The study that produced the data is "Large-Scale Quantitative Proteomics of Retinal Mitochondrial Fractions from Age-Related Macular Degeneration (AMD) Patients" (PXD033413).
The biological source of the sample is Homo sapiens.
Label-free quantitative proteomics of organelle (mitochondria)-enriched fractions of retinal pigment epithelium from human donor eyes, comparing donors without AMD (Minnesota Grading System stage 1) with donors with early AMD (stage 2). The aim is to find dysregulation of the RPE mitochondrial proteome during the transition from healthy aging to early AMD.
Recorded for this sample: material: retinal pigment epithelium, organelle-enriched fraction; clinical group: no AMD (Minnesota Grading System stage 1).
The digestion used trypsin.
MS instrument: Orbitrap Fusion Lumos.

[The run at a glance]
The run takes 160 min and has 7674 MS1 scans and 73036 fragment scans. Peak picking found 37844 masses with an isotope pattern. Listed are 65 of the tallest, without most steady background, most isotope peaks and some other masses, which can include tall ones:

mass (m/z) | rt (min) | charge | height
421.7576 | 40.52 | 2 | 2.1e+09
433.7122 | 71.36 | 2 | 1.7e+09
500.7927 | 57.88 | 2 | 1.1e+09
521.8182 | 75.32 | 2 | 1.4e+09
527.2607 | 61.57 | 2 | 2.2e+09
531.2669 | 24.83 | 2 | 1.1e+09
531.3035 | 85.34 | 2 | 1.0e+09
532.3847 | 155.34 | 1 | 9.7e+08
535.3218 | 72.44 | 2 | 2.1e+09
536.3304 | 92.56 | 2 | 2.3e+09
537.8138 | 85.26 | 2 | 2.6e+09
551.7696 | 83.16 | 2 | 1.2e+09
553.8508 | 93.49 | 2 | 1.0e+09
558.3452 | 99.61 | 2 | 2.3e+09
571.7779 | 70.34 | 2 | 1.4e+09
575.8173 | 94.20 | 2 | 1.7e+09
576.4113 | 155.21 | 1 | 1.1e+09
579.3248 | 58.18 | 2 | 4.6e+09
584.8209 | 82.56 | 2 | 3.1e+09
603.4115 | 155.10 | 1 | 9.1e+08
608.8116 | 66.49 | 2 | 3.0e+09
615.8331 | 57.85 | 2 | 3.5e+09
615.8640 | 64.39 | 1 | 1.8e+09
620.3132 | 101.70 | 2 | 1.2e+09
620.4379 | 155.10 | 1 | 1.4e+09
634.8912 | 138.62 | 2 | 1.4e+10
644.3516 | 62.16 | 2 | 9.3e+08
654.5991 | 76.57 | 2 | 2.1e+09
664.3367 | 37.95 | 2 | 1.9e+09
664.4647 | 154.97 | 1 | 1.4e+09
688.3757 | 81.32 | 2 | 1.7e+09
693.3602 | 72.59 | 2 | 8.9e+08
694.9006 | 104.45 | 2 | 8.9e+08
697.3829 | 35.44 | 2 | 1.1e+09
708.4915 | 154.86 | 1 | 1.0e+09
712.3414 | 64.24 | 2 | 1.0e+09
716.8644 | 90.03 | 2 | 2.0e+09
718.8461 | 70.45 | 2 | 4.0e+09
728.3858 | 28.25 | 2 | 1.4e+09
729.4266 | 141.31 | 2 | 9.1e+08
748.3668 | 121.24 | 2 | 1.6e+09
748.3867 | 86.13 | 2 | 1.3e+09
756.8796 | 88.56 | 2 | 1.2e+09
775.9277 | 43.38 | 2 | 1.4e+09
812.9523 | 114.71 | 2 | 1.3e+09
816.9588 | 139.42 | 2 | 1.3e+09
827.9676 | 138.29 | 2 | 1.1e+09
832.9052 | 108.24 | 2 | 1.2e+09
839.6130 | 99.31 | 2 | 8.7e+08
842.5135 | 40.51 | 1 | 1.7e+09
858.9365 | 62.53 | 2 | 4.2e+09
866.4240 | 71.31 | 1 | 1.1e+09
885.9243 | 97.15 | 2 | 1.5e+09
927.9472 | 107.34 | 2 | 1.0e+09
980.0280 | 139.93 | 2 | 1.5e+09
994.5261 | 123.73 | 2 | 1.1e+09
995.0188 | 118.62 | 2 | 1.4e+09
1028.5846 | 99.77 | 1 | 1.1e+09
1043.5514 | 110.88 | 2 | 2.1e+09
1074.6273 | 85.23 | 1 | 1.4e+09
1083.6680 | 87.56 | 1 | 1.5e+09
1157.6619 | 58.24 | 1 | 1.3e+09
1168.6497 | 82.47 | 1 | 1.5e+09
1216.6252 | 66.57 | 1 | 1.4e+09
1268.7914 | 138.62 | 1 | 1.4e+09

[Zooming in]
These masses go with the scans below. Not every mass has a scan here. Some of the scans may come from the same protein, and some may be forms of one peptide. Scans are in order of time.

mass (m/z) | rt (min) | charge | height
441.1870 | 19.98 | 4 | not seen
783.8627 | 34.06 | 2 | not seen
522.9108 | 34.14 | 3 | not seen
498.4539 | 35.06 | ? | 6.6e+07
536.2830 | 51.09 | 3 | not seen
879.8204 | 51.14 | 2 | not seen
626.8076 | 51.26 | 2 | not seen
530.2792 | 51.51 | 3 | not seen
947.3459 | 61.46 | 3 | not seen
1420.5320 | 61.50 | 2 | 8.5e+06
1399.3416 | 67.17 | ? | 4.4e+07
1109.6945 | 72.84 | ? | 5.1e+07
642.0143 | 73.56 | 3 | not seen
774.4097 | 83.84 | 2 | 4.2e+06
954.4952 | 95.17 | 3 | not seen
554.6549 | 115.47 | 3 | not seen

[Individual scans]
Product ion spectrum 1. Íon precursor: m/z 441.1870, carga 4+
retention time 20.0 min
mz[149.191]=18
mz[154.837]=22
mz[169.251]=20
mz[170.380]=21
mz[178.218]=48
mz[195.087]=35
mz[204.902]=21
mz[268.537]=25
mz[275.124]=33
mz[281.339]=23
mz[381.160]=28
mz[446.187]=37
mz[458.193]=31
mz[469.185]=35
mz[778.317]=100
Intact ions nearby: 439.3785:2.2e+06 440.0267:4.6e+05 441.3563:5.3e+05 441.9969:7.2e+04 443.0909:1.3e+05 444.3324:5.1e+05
Marked peaks: 195.087 (internal-HG) | 275.124 (b2) | 446.187 (b4) | 458.193 (y8²⁺) | 778.317 (y7)
Peptide matches:
1. HHGNLC(+57.02)AGHGEC(+57.02)EAGR (85%)

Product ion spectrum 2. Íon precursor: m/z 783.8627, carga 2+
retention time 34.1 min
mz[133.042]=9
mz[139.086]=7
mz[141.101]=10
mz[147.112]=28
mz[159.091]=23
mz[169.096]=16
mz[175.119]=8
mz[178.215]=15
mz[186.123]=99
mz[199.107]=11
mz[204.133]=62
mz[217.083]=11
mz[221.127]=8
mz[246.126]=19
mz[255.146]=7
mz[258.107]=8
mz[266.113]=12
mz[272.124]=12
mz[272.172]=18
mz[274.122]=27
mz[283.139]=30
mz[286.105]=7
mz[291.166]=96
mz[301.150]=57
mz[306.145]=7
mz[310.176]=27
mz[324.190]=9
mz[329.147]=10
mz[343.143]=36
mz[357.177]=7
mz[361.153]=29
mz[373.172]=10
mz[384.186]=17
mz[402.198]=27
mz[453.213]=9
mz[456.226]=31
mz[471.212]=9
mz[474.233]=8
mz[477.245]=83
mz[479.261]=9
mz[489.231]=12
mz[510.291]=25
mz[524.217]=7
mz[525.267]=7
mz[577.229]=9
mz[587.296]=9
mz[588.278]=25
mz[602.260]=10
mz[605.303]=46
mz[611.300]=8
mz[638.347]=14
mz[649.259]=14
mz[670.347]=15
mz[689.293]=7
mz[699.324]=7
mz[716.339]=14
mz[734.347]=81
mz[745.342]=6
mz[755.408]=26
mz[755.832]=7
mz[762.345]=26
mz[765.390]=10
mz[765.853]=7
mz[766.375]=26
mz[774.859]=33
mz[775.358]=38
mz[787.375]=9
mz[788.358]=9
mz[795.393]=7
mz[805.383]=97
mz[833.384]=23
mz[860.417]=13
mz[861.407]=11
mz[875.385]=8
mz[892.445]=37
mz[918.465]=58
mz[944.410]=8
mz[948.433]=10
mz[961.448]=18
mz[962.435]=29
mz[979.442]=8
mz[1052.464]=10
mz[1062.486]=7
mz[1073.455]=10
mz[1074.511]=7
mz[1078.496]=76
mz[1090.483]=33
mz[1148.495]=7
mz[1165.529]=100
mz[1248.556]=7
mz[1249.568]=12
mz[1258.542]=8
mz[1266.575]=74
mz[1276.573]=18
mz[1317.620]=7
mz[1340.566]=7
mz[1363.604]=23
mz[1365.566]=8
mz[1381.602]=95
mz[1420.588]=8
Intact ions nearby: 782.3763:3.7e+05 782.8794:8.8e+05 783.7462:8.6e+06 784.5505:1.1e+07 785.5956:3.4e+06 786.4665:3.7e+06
Marked peaks: 133.042 (immonium C(cam)) | 147.112 (y1) | 159.091 (immonium W) | 169.096 (b2-NH3) | 186.123 (b2) | 204.133 (y2) | 217.083 (internal-DT) | 246.126 (internal-C(+57.02)L-CO) | 258.107 (internal-EQ) | 274.122 (internal-C(+57.02)L) | 283.139 (b3-H2O) | 291.166 (y3) | 301.150 (b3) | 329.147 (internal-AEQ) | 343.143 (internal-SC(+57.02)L-H2O) | 361.153 (internal-SC(+57.02)L) | 384.186 (b4-H2O) | 402.198 (b4) | 477.245 (y4) | 489.231 (b5) | 587.296 (y5-H2O) | 588.278 (y5-NH3) | 605.303 (y5) | 649.259 (b6) | 716.339 (y6-H2O) | 734.347 (y6) | 762.345 (b7) | 774.859 (parent-H2O²⁺) | 775.358 (parent-H2O²⁺ M+1) | 787.375 (y7-H2O) | 788.358 (y7-NH3) | 805.383 (y7) | 833.384 (b8) | 918.465 (y8) | 944.410 (b9-H2O) | 1062.486 (a10) | 1073.455 (b10-NH3) | 1078.496 (y9) | 1090.483 (b10) | 1148.495 (y10-NH3) | 1165.529 (y10) | 1248.556 (y11-H2O) | 1258.542 (b11-H2O) | 1266.575 (y11) | 1363.604 (b12) | 1381.602 (y12)
Peptide matches:
1. GKDTSC(+57.02)LAEQWSGK (99%)

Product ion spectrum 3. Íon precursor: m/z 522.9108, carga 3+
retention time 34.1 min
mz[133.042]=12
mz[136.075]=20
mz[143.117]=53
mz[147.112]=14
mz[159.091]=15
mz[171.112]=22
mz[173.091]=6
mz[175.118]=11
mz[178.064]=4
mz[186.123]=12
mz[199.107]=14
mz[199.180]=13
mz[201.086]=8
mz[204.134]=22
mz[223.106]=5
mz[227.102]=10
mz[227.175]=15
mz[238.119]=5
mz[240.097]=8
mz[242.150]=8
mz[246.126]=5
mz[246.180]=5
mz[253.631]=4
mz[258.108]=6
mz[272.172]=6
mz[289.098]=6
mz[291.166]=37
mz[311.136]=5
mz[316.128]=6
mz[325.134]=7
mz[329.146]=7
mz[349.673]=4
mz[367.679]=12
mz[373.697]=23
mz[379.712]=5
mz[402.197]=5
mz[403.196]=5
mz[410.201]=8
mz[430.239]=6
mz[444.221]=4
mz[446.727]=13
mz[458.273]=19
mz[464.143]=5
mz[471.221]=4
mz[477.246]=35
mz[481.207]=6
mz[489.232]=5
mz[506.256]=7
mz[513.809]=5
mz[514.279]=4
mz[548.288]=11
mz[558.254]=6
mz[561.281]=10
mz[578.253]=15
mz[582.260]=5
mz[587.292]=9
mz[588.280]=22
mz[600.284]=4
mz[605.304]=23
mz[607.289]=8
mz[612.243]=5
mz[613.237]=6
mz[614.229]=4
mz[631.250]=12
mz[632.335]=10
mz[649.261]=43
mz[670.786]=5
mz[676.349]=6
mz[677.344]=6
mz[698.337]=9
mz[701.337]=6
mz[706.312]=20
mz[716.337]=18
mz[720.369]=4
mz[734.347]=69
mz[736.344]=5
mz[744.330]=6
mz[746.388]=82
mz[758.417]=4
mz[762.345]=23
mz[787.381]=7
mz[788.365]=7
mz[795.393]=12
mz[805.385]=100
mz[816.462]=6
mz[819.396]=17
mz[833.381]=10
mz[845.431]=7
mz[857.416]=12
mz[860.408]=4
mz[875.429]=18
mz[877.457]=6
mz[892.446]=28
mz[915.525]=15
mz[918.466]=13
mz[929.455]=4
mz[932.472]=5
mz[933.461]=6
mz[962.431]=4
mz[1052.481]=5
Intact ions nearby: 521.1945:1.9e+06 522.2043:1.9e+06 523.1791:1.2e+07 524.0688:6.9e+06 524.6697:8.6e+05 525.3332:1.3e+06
The same neutral mass as scan 2, in a different charge state and at about the same time. Shared peaks include scan 2's y1, y2, y3, y4, y5, y6, y7 and y8.
Marked peaks: 133.042 (immonium C(cam)) | 147.112 (y1) | 159.091 (immonium W) | 173.091 (internal-AE-CO) | 186.123 (b2) | 201.086 (internal-AE) | 204.134 (y2) | 240.097 (internal-EQ-H2O) | 258.108 (internal-EQ) | 291.166 (y3) | 311.136 (internal-AEQ-H2O) | 316.128 (b6-H2O²⁺) | 325.134 (b6²⁺) | 329.146 (internal-AEQ) | 367.679 (y6²⁺) | 402.197 (b4) | 403.196 (y7²⁺) | 464.143 (internal-DTSC(+57.02)) | 471.221 (b5-H2O) | 477.246 (y4) | 489.232 (b5) | 587.292 (y5-H2O) | 588.280 (y5-NH3) | 605.304 (y5) | 631.250 (b6-H2O) | 649.261 (b6) | 716.337 (y6-H2O) | 734.347 (y6) | 744.330 (b7-H2O) | 762.345 (b7) | 788.365 (y7-NH3) | 805.385 (y7) | 833.381 (b8) | 918.466 (y8) | 962.431 (b9)
Peptide matches:
1. GKDTSC(+57.02)LAEQWSGK (99%)

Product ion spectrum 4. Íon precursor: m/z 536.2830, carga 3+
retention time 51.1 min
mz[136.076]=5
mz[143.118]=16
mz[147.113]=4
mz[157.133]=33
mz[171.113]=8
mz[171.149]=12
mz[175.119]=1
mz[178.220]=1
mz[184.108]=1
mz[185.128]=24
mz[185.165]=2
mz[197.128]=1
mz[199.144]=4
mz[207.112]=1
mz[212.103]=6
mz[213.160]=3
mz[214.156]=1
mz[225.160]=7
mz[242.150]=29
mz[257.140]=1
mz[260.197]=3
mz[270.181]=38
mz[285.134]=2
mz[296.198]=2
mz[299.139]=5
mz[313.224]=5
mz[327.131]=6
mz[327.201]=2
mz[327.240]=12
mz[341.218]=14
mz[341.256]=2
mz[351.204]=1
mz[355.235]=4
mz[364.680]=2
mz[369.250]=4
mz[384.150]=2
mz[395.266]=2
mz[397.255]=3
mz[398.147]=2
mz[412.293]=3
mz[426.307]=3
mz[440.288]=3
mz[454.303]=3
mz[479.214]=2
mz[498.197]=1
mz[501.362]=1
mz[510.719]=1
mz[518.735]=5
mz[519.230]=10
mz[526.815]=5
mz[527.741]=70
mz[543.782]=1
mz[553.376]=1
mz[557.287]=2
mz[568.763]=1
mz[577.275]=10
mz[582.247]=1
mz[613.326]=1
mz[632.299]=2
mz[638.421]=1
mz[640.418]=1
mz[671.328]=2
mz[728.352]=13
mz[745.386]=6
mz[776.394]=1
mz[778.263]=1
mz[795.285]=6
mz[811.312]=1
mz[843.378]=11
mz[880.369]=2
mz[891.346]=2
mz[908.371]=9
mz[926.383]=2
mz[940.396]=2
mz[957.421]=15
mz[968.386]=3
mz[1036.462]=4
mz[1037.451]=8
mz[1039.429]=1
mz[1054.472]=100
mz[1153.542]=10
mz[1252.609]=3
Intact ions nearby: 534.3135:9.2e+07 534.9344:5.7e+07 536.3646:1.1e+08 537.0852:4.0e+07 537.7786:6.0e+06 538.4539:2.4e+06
Marked peaks: 143.118 (internal-GI-CO) | 147.113 (y1) | 157.133 (a2) | 171.113 (internal-GI) | 171.149 (internal-VV-CO) | 184.108 (internal-PN-CO) | 185.128 (b2) | 185.165 (internal-IV-CO) | 197.128 (internal-VP) | 199.144 (internal-VV) | 212.103 (internal-PN) | 213.160 (internal-IV) | 214.156 (a3) | 242.150 (b3) | 260.197 (y2) | 270.181 (internal-GIV) | 296.198 (internal-VVP) | 327.131 (internal-PND) | 327.240 (a4) | 341.218 (internal-AGIV) | 355.235 (b4) | 364.680 (y6²⁺) | 369.250 (internal-GIVV) | 384.150 (internal-PNDG) | 397.255 (y3) | 426.307 (a5) | 454.303 (b5) | 479.214 (y8²⁺) | 498.197 (internal-PNDGN) | 518.735 (y9-H2O²⁺) | 519.230 (y9-NH3²⁺) | 527.741 (y9²⁺) | 553.376 (b6) | 557.287 (y4) | 568.763 (y10-NH3²⁺) | 577.275 (y10²⁺) | 671.328 (y5) | 728.352 (y6) | 843.378 (y7) | 940.396 (y8-NH3) | 957.421 (y8) | 1036.462 (y9-H2O) | 1037.451 (y9-NH3) | 1054.472 (y9) | 1153.542 (y10) | 1252.609 (y11)
Peptide matches:
1. LAGIVVPNDGNC(+57.02)HLK (99%)

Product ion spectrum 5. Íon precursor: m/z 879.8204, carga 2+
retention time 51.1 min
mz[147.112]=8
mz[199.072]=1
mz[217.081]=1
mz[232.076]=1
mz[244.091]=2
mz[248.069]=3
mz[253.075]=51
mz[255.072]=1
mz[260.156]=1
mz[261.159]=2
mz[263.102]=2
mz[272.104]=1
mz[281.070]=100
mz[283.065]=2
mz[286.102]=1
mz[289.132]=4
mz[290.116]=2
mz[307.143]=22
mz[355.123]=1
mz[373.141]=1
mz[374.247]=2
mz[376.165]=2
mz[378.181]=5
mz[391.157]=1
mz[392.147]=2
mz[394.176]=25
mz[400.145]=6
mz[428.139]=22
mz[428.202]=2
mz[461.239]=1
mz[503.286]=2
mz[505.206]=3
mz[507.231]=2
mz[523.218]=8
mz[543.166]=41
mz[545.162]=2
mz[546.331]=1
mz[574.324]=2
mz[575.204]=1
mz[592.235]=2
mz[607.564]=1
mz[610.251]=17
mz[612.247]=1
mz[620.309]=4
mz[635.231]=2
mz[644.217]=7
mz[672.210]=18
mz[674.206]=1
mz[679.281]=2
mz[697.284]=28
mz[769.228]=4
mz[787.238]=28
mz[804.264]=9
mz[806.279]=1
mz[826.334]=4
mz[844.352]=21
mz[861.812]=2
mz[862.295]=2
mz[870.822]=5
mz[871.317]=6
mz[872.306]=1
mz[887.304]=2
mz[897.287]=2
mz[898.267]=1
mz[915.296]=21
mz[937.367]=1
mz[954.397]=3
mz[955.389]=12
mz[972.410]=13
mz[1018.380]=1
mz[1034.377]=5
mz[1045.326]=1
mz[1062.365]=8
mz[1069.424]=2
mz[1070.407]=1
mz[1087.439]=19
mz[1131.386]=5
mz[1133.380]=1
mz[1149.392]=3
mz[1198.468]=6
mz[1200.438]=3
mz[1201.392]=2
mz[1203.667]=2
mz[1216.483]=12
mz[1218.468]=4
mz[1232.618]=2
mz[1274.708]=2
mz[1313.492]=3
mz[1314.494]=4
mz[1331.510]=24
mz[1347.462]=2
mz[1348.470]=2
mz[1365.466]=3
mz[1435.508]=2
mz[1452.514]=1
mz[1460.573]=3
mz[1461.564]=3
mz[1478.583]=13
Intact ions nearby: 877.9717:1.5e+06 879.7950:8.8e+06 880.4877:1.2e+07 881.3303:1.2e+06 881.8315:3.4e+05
Marked peaks: 147.112 (y1) | 199.072 (internal-SE-H2O) | 217.081 (internal-SE) | 244.091 (internal-DQ) | 248.069 (internal-SC(+57.02)) | 253.075 (a2) | 263.102 (internal-FD) | 281.070 (b2) | 289.132 (y2-H2O) | 290.116 (y2-NH3) | 307.143 (y2) | 376.165 (y3-H2O) | 392.147 (internal-FDE) | 394.176 (y3) | 400.145 (a3) | 428.139 (b3) | 505.206 (y4-H2O) | 523.218 (y4) | 543.166 (b4) | 575.204 (b9²⁺) | 592.235 (y5-H2O) | 610.251 (y5) | 644.217 (a5) | 672.210 (b5) | 679.281 (y6-H2O) | 697.284 (y6) | 769.228 (b6-H2O) | 787.238 (b6) | 826.334 (y7-H2O) | 844.352 (y7) | 870.822 (parent-H2O²⁺) | 871.317 (parent-NH3²⁺) | 887.304 (a7) | 897.287 (b7-H2O) | 898.267 (b7-NH3) | 915.296 (b7) | 954.397 (y8-H2O) | 955.389 (y8-NH3) | 972.410 (y8) | 1045.326 (b8-NH3) | 1062.365 (b8) | 1069.424 (y9-H2O) | 1070.407 (y9-NH3) | 1087.439 (y9) | 1131.386 (b9-H2O) | 1149.392 (b9) | 1198.468 (y10-H2O) | 1216.483 (y10) | 1313.492 (y11-H2O) | 1314.494 (y11-NH3) | 1331.510 (y11) | 1347.462 (b11-H2O) | 1348.470 (b11-H2O M+1) | 1365.466 (b11) | 1452.514 (b12) | 1460.573 (y12-H2O) | 1461.564 (y12-NH3) | 1478.583 (y12)
Peptide matches:
1. C(+39.99)HFDEDQFSSESC(+57.02)K (75%)

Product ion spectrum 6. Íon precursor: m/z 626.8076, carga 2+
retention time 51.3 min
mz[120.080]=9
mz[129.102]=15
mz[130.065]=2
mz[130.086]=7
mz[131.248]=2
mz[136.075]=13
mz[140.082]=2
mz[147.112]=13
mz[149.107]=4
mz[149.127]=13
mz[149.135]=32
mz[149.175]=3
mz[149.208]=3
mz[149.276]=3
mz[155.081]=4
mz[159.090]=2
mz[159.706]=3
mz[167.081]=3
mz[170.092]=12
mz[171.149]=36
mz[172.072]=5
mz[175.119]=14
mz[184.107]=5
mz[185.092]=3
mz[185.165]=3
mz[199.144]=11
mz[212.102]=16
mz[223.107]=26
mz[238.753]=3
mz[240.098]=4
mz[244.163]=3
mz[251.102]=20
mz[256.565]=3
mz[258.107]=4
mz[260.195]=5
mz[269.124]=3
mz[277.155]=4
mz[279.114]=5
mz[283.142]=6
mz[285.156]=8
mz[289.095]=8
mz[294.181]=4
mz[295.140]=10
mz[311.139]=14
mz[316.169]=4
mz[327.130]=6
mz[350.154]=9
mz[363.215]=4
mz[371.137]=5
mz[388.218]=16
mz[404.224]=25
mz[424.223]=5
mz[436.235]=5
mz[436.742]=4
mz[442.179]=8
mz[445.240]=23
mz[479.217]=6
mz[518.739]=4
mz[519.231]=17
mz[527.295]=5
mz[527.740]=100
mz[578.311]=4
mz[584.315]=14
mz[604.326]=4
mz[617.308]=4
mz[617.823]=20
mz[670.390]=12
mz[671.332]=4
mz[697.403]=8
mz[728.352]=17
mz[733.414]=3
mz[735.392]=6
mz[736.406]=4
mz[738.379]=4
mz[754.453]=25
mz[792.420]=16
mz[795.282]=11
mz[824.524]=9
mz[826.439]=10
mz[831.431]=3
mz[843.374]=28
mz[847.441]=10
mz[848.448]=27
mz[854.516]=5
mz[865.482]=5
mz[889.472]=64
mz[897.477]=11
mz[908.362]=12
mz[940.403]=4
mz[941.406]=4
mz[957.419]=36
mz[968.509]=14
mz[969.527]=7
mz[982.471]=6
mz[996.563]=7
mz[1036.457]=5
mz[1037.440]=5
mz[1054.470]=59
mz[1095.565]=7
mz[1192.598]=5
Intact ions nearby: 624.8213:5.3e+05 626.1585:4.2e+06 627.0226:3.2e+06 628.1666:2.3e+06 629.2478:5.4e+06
Relative to scan 4, this peptide measures about 354.23 Da lighter. The peaks in common include that scan's y2, y5, y6, y7, y8, y8²⁺, y9 and y9²⁺. Shifted by that mass: scan 4's b6 to 199.144 (b2 here).
Marked peaks: 129.102 (y1-H2O) | 130.086 (y1-NH3) | 147.112 (y1) | 171.149 (a2) | 199.144 (b2) | 260.195 (y2) | 327.130 (internal-PND) | 479.217 (y8²⁺) | 518.739 (y9-H2O²⁺) | 519.231 (y9-NH3²⁺) | 527.740 (y9²⁺) | 671.332 (y5) | 728.352 (y6) | 843.374 (y7) | 940.403 (y8-NH3) | 941.406 (y8-NH3 M+1) | 957.419 (y8) | 1036.457 (y9-H2O) | 1037.440 (y9-NH3) | 1054.470 (y9)
Peptide matches:
1. VVPNDGNC(+57.02)HLK (99%)

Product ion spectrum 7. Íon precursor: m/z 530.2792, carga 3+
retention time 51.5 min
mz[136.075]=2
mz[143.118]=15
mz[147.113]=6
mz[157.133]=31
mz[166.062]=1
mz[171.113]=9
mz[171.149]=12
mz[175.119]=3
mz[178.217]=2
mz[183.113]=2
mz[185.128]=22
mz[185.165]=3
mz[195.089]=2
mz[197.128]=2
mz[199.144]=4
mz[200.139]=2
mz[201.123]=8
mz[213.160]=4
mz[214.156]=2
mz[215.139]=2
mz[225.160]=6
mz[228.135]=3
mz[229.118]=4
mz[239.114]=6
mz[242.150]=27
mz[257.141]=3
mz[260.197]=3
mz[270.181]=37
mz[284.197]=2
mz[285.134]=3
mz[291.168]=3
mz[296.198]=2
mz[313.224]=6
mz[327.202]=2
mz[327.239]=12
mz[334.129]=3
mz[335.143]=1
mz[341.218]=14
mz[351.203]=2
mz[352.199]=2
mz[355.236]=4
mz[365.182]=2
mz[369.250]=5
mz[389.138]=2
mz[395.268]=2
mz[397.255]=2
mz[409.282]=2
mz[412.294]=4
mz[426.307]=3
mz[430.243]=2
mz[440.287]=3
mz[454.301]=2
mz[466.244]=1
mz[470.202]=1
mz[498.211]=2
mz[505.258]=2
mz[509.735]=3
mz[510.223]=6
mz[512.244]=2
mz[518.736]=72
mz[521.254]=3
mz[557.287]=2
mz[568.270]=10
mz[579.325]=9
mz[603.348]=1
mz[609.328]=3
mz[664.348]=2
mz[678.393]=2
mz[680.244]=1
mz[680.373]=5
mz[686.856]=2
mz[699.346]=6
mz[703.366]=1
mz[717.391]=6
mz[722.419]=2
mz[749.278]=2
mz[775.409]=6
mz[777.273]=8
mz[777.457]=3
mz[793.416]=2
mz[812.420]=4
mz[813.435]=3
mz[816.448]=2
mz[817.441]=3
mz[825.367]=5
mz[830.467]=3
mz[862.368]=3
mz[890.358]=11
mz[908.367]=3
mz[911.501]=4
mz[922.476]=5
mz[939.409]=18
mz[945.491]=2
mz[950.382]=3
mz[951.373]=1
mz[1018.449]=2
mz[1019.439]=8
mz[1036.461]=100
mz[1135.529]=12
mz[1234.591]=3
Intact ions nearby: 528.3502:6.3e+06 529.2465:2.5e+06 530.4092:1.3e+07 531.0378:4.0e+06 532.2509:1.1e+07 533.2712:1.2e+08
Relative to scan 4, this peptide measures about 18.01 Da lighter. Recurring here: that scan's b2, b3, b4, b5, y1, y2, y3 and y4. Moved by the same mass, divided by the ion's charge: scan 4's y7 to 825.367, y8 to 939.409, y9 to 1036.461, y9²⁺ to 518.736, y10 to 1135.529.
Marked peaks: 143.118 (internal-GI-CO) | 147.113 (y1) | 157.133 (a2) | 171.113 (internal-GI) | 171.149 (internal-VV-CO) | 185.128 (b2) | 185.165 (internal-IV-CO) | 197.128 (internal-VP) | 199.144 (internal-VV) | 213.160 (internal-IV) | 214.156 (a3) | 242.150 (b3) | 260.197 (y2) | 270.181 (internal-GIV) | 296.198 (internal-VVP) | 327.239 (a4) | 341.218 (internal-AGIV) | 355.236 (b4) | 369.250 (internal-GIVV) | 397.255 (y3) | 409.282 (internal-IVVP) | 426.307 (a5) | 454.301 (b5) | 509.735 (y9-H2O²⁺) | 510.223 (y9-NH3²⁺) | 518.736 (y9²⁺) | 557.287 (y4) | 568.270 (y10²⁺) | 825.367 (y7) | 939.409 (y8) | 1018.449 (y9-H2O) | 1019.439 (y9-NH3) | 1036.461 (y9) | 1135.529 (y10) | 1234.591 (y11)
Peptide matches:
1. LAGIVVPND(-18.01)GNC(+57.02)HLK (85%)

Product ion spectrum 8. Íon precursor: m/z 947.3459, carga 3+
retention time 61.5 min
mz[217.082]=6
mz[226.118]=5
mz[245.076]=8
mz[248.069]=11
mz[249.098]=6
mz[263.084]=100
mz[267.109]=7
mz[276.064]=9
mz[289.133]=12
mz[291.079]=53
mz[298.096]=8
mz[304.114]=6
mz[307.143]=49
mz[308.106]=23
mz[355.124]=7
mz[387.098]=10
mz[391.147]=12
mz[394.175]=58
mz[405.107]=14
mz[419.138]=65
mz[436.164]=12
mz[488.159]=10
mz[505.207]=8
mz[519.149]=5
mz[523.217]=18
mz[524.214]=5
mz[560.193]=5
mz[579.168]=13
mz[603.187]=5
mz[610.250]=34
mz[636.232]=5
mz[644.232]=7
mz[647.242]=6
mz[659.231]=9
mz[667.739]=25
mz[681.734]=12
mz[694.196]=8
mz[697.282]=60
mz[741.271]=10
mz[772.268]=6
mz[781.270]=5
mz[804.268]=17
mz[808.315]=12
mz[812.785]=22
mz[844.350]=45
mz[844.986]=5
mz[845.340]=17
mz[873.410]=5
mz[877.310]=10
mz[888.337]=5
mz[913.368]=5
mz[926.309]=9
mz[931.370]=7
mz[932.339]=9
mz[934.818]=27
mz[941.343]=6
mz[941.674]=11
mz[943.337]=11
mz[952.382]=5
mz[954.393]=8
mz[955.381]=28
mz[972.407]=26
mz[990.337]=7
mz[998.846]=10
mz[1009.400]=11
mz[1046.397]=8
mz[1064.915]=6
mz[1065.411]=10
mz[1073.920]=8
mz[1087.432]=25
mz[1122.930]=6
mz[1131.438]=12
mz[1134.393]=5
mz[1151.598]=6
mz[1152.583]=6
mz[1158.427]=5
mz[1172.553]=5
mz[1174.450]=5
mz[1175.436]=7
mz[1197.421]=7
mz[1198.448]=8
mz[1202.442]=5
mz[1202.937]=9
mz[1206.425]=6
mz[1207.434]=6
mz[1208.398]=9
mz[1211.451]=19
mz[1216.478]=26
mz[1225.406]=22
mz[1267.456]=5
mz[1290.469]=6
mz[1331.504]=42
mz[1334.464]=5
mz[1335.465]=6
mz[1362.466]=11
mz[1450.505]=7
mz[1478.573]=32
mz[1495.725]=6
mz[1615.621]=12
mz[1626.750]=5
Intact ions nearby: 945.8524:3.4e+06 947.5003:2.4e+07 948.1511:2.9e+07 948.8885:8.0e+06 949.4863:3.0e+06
Marked peaks: 217.082 (internal-SE) | 245.076 (internal-DE) | 248.069 (internal-SC(+57.02)) | 263.084 (a2) | 276.064 (internal-C(+57.02)D) | 289.133 (y2-H2O) | 291.079 (b2) | 298.096 (internal-C(+57.02)H) | 304.114 (internal-SSE) | 307.143 (y2) | 387.098 (internal-C(+57.02)DE-H2O) | 391.147 (a3) | 394.175 (y3) | 405.107 (internal-C(+57.02)DE) | 419.138 (b3) | 436.164 (internal-FQC(+57.02)) | 488.159 (internal-DEDQ) | 505.207 (y4-H2O) | 519.149 (internal-C(+57.02)DEN) | 523.217 (y4) | 560.193 (internal-C(+57.02)HFD) | 579.168 (b4) | 610.250 (y5) | 681.734 (b10²⁺) | 694.196 (b5) | 697.282 (y6) | 804.268 (b12-NH3²⁺) | 808.315 (y13²⁺) | 812.785 (b12²⁺) | 844.350 (y7) | 877.310 (b13²⁺) | 888.337 (y14²⁺) | 926.309 (b14-NH3²⁺) | 934.818 (b14²⁺) | 941.343 (parent-H2O³⁺) | 941.674 (parent-NH3³⁺) | 952.382 (y15²⁺) | 954.393 (y8-H2O) | 955.381 (y8-NH3) | 972.407 (y8) | 990.337 (b15-NH3²⁺) | 998.846 (b15²⁺) | 1009.400 (y16²⁺) | 1064.915 (y17-H2O²⁺) | 1065.411 (y17-NH3²⁺) | 1073.920 (y17²⁺) | 1087.432 (y9) | 1122.930 (y18-NH3²⁺) | 1131.438 (y18²⁺) | 1202.442 (y19-H2O²⁺) | 1202.937 (y19-NH3²⁺) | 1211.451 (y19²⁺) | 1216.478 (y10) | 1225.406 (b9) | 1267.456 (b20²⁺) | 1331.504 (y11) | 1334.464 (a10) | 1335.465 (a10 M+1) | 1362.466 (b10) | 1478.573 (y12) | 1615.621 (y13)
Peptide matches:
1. C(+39.99)FQC(+57.02)DENKC(+57.02)HFDEDQFSSESC(+57.02)K (75%)

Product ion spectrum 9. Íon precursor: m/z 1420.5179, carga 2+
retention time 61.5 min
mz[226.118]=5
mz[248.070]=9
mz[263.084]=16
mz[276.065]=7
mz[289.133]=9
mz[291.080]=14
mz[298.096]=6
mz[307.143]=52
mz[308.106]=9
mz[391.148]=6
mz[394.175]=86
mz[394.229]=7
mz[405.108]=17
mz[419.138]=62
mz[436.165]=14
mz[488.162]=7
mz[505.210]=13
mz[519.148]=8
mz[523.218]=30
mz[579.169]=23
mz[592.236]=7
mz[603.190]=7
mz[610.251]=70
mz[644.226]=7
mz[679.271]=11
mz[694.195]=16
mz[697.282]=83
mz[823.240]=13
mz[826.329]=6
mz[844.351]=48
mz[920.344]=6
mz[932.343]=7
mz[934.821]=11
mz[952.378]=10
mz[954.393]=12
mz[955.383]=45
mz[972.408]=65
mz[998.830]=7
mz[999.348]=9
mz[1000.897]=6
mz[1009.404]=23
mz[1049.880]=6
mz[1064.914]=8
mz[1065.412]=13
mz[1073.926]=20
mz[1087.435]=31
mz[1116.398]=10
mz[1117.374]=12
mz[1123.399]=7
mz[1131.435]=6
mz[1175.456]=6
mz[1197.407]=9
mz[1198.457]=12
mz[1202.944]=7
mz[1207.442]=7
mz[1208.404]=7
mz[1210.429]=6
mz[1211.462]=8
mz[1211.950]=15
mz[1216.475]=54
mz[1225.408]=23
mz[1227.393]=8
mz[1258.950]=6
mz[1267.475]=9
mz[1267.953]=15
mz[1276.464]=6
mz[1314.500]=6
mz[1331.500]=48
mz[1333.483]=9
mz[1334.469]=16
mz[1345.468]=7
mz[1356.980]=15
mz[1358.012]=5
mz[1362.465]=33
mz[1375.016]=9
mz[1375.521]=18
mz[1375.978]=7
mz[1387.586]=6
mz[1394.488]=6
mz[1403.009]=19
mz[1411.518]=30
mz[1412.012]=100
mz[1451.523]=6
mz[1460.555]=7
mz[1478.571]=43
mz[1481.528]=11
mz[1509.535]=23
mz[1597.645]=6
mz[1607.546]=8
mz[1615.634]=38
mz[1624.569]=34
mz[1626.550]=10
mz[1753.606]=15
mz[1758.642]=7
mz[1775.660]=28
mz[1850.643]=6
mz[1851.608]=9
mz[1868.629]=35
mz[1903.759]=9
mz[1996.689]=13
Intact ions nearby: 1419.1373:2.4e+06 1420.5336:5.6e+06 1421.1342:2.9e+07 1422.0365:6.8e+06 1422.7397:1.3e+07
Marked peaks: 248.070 (internal-SC(+57.02)) | 263.084 (a2) | 276.065 (internal-C(+57.02)D) | 289.133 (y2-H2O) | 291.080 (b2) | 298.096 (internal-C(+57.02)H) | 307.143 (y2) | 391.148 (internal-SSES) | 394.175 (y3) | 405.108 (internal-C(+57.02)DE) | 419.138 (b3) | 436.165 (internal-FQC(+57.02)) | 488.162 (internal-DEDQ) | 505.210 (y4-H2O) | 519.148 (internal-C(+57.02)DEN) | 523.218 (y4) | 579.169 (b4) | 592.236 (y5-H2O) | 610.251 (y5) | 679.271 (y6-H2O) | 694.195 (b5) | 697.282 (y6) | 823.240 (b6) | 844.351 (y7) | 934.821 (b14²⁺) | 952.378 (y15²⁺) | 954.393 (y8-H2O) | 955.383 (y8-NH3) | 972.408 (y8) | 1000.897 (y16-NH3²⁺) | 1009.404 (y16²⁺) | 1064.914 (y17-H2O²⁺) | 1065.412 (y17-NH3²⁺) | 1073.926 (y17²⁺) | 1087.435 (y9) | 1131.435 (y18²⁺) | 1197.407 (a9) | 1202.944 (y19-NH3²⁺) | 1211.462 (y19²⁺) | 1216.475 (y10) | 1225.408 (b9) | 1258.950 (b20-NH3²⁺) | 1331.500 (y11) | 1334.469 (a10) | 1362.465 (b10) | 1411.518 (parent-H2O²⁺) | 1412.012 (parent-NH3²⁺) | 1460.555 (y12-H2O) | 1478.571 (y12) | 1509.535 (b11) | 1607.546 (b12-NH3) | 1615.634 (y13) | 1624.569 (b12) | 1753.606 (b13) | 1758.642 (y14-NH3) | 1775.660 (y14) | 1851.608 (b14-NH3) | 1868.629 (b14) | 1903.759 (y15) | 1996.689 (b15)
Peptide matches:
1. C(+39.99)FQC(+57.02)DENKC(+57.02)HFDEDQFSSESC(+57.02)K (75%)

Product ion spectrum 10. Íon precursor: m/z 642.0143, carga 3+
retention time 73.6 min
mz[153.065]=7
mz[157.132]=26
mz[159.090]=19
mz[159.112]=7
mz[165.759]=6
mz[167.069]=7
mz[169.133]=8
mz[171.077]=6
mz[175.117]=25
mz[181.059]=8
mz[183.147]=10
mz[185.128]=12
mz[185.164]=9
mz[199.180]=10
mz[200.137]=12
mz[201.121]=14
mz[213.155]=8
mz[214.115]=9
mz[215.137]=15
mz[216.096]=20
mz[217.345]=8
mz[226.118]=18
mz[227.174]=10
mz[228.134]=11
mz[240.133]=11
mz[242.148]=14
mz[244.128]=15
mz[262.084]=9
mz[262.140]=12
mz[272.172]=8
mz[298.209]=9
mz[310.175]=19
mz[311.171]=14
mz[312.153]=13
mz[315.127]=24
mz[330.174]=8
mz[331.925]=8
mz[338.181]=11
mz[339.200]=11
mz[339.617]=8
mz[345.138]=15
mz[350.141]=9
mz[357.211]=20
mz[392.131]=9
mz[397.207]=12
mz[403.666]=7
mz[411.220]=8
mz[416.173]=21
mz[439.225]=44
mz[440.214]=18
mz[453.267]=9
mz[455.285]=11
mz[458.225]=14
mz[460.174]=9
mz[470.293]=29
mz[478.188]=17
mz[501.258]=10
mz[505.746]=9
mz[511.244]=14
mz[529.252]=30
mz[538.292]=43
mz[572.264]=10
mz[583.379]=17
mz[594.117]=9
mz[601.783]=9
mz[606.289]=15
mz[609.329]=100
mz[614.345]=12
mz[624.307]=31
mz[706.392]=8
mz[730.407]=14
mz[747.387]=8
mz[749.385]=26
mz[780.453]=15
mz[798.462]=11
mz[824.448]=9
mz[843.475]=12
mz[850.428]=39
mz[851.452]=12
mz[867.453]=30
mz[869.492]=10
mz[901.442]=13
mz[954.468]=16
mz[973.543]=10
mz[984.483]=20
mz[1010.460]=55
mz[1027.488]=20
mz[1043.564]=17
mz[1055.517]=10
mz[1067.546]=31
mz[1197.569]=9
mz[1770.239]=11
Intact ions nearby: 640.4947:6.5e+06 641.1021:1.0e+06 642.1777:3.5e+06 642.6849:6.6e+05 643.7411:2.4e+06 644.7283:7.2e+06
Marked peaks: 175.117 (y1) | 226.118 (b2-H2O) | 244.128 (b2) | 338.181 (y2) | 339.200 (b3-H2O) | 357.211 (b3) | 439.225 (y3) | 453.267 (b4-NH3) | 470.293 (b4) | 538.292 (y4) | 583.379 (b5) | 609.329 (y5) | 780.453 (b7-H2O) | 798.462 (b7)
Peptide matches:
1. DKLILQSVC(+57.02)TRAVTYR via the M+1 peak (45%)
2. DKLILQ(+0.98)SVC(+57.02)TRAVTYR (45%)
Either deamidation, or the instrument picked a heavier isotope.

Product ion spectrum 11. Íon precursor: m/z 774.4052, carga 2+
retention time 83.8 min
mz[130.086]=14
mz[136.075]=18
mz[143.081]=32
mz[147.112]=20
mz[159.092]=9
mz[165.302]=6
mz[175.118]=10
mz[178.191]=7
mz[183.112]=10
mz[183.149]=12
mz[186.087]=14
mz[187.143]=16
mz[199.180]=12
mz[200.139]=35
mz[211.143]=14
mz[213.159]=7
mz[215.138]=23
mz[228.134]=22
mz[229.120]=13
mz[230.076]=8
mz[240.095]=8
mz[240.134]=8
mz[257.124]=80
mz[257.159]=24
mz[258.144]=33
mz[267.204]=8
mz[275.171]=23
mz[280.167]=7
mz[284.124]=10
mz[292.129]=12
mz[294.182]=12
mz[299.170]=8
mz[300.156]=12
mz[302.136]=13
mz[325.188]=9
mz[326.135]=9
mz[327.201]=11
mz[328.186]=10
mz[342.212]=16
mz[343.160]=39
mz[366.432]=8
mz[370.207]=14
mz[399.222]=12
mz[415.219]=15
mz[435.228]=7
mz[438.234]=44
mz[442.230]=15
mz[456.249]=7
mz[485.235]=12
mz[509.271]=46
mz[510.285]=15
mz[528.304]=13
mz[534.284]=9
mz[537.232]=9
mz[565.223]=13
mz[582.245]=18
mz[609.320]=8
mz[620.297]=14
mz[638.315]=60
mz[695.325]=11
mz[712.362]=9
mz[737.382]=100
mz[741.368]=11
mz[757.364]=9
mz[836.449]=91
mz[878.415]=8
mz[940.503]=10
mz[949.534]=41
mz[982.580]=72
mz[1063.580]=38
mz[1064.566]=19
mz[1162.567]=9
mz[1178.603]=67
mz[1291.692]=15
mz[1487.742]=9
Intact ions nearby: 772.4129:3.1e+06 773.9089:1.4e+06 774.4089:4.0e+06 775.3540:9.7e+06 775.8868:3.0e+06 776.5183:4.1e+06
Marked peaks: 130.086 (y1-NH3) | 136.075 (immonium Y) | 143.081 (b2) | 147.112 (y1) | 186.087 (internal-AN) | 200.139 (internal-NL-CO) | 213.159 (internal-LV) | 228.134 (internal-NL) | 229.120 (internal-LN(+0.98)) | 230.076 (internal-N(+0.98)N) | 240.095 (b3-NH3) | 257.124 (b3) | 257.159 (y2-H2O) | 258.144 (y2-NH3) | 275.171 (y2) | 292.129 (internal-YQ) | 299.170 (internal-ANL) | 300.156 (internal-VEA) | 327.201 (internal-NLV) | 328.186 (internal-VVE) | 342.212 (a4) | 343.160 (internal-NLN(+0.98)) | 370.207 (b4) | 399.222 (internal-VVEA) | 438.234 (y3) | 442.230 (internal-N(+0.98)NLV) | 485.235 (b5) | 509.271 (y4) | 582.245 (b6-NH3) | 620.297 (y5-H2O) | 638.315 (y5) | 712.362 (b7) | 737.382 (y6) | 836.449 (y7) | 949.534 (y8) | 1063.580 (y9) | 1178.603 (y10) | 1291.692 (y11)
Peptide matches:
1. AANLN(+0.98)NLVVEAYQK (95%)

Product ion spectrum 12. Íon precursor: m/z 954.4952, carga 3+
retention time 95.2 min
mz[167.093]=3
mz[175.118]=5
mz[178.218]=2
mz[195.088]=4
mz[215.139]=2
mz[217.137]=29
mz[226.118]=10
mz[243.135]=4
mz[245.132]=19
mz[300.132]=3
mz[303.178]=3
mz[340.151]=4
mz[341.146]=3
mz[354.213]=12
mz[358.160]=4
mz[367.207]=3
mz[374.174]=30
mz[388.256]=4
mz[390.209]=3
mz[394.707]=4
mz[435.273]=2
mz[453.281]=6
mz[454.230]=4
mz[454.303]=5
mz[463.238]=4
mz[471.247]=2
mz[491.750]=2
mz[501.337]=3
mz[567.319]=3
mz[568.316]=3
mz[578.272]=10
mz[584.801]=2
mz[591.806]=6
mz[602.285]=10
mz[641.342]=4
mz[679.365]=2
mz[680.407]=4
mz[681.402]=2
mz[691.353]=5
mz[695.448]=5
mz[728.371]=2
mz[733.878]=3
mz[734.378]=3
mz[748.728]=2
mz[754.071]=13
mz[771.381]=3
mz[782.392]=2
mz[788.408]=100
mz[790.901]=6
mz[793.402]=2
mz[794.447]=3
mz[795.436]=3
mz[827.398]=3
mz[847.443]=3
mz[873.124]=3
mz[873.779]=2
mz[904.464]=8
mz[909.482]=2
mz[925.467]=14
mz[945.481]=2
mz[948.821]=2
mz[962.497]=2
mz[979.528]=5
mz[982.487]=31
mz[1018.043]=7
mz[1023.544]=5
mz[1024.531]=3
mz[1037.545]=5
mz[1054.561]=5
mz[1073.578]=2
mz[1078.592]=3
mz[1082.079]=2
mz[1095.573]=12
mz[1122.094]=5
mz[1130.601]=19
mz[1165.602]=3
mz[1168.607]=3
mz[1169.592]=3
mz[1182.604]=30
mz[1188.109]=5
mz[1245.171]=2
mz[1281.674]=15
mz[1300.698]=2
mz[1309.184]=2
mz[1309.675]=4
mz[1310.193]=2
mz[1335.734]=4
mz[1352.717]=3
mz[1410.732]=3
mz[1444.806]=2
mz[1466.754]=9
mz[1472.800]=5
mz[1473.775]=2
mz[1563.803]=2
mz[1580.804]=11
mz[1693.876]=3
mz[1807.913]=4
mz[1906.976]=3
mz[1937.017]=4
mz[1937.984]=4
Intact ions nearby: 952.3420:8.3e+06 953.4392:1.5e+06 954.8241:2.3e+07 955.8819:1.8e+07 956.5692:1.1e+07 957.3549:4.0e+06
Marked peaks: 167.093 (internal-GH-CO) | 175.118 (y1) | 195.088 (internal-GH) | 215.139 (internal-LE-CO) | 217.137 (a2) | 226.118 (internal-PQ) | 243.135 (internal-LE) | 245.132 (b2) | 300.132 (internal-NGGA) | 303.178 (y3) | 340.151 (internal-EID-H2O) | 341.146 (internal-DPQ) | 354.213 (internal-PQK) | 358.160 (internal-EID) | 374.174 (b3) | 390.209 (y4) | 394.707 (y8²⁺) | 453.281 (internal-PQKV) | 454.230 (y9-H2O²⁺) | 463.238 (y9²⁺) | 471.247 (internal-LEID) | 491.750 (y10²⁺) | 578.272 (y6) | 584.801 (b10²⁺) | 591.806 (y12²⁺) | 602.285 (b5) | 641.342 (b11²⁺) | 680.407 (internal-PQKVNI) | 691.353 (y7) | 733.878 (y16²⁺) | 734.378 (y16²⁺ M+1) | 771.381 (y8-NH3) | 782.392 (b15-NH3²⁺) | 788.408 (y8) | 790.901 (b15²⁺) | 827.398 (b7) | 847.443 (y18²⁺) | 873.124 (y26³⁺) | 904.464 (y19²⁺) | 925.467 (y9) | 945.481 (y20-NH3²⁺) | 948.821 (parent-NH3³⁺) | 982.487 (y10) | 1018.043 (y21²⁺) | 1037.545 (b20²⁺) | 1054.561 (b9) | 1073.578 (y22-NH3²⁺) | 1082.079 (y22²⁺) | 1095.573 (y11) | 1122.094 (y23-NH3²⁺) | 1130.601 (y23²⁺) | 1168.607 (b10) | 1182.604 (y12) | 1188.109 (y24²⁺) | 1281.674 (b11) | 1309.184 (y26²⁺) | 1309.675 (y26²⁺ M+1) | 1352.717 (y14) | 1466.754 (y16) | 1563.803 (b15-NH3) | 1580.804 (b15) | 1693.876 (y18) | 1807.913 (y19) | 1906.976 (y20) | 1937.017 (b19)
Peptide matches:
1. MLEIDPQKVNINGGAVSLGHPIGMSGAR (99%)

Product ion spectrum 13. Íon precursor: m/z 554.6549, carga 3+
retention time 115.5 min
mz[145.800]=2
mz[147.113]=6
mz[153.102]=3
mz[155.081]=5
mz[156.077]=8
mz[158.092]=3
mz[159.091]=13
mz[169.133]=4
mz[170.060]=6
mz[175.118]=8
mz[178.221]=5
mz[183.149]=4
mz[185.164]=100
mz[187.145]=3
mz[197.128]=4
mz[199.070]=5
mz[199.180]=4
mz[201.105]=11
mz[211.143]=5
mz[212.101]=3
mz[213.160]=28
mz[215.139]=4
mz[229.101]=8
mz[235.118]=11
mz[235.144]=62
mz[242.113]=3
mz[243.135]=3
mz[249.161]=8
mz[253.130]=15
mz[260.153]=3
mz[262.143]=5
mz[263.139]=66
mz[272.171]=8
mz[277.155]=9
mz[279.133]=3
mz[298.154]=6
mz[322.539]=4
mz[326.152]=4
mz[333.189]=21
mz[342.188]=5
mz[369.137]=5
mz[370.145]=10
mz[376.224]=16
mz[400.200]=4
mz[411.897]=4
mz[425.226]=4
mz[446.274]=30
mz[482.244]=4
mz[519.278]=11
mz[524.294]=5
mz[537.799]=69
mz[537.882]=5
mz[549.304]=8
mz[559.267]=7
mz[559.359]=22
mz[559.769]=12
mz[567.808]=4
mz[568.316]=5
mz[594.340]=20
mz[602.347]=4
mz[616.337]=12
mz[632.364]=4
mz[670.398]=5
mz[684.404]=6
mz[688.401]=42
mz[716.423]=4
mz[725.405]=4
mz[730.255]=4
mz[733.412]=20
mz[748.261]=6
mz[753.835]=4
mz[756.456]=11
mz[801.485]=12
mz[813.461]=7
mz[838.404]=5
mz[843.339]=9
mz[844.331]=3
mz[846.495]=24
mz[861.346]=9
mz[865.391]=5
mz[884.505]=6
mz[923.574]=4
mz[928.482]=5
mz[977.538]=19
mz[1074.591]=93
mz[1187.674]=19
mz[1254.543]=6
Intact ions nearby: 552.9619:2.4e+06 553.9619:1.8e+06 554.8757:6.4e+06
Marked peaks: 147.113 (y1) | 183.149 (internal-LP-CO) | 185.164 (a2) | 187.145 (internal-LT-CO) | 197.128 (internal-LT-H2O) | 201.105 (internal-PM-CO) | 211.143 (internal-LP) | 213.160 (b2) | 215.139 (internal-LT) | 229.101 (internal-PM) | 235.144 (internal-YV-CO) | 249.161 (internal-IY-CO) | 262.143 (y2) | 263.139 (internal-YV) | 277.155 (internal-IY) | 342.188 (internal-LPM) | 376.224 (b3) | 519.278 (y4) | 537.799 (y9²⁺) | 594.340 (y10²⁺) | 632.364 (y5) | 725.405 (y12²⁺) | 733.412 (y6) | 846.495 (y7) | 977.538 (y8) | 1074.591 (y9) | 1187.674 (y10)
Peptide matches:
1. VIYVLPMLTIKEDK (99%)

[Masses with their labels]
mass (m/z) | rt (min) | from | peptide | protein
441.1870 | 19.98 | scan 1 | HHGNLC(+57.02)AGHGEC(+57.02)EAGR | ITGB8
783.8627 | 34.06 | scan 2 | GKDTSC(+57.02)LAEQWSGK | CNPY3
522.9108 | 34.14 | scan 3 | GKDTSC(+57.02)LAEQWSGK | CNPY3
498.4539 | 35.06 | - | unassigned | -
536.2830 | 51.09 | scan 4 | LAGIVVPNDGNC(+57.02)HLK | ITGB8
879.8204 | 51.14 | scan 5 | C(+39.99)HFDEDQFSSESC(+57.02)K (uncertain) | ITGB8, if the peptide is right
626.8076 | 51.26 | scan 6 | VVPNDGNC(+57.02)HLK | ITGB8
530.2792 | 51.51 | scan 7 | LAGIVVPND(-18.01)GNC(+57.02)HLK | ITGB8
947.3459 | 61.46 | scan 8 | C(+39.99)FQC(+57.02)DENKC(+57.02)HFDEDQFSSESC(+57.02)K (uncertain) | ITGB8, if the peptide is right
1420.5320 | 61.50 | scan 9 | C(+39.99)FQC(+57.02)DENKC(+57.02)HFDEDQFSSESC(+57.02)K (uncertain) | ITGB8, if the peptide is right
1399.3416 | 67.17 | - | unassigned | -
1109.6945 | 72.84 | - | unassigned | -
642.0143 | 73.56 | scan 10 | DKLILQSVC(+57.02)TRAVTYR via the M+1 peak (uncertain) | ITGB8
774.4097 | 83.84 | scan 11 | AANLN(+0.98)NLVVEAYQK | ITGB8
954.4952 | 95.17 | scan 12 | MLEIDPQKVNINGGAVSLGHPIGMSGAR | ACAT1
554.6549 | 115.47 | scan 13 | VIYVLPMLTIKEDK | LARS1

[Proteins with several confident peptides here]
- Scans 1, 4, 6, 7, 10 and 11: 5 peptides of Integrin beta-8 (ITGB8, P26012). These scans cover residues 296-310, 370-383, 556-571 and 730-745 of its 769 residues. Scans 5, 8 and 9 may belong here too.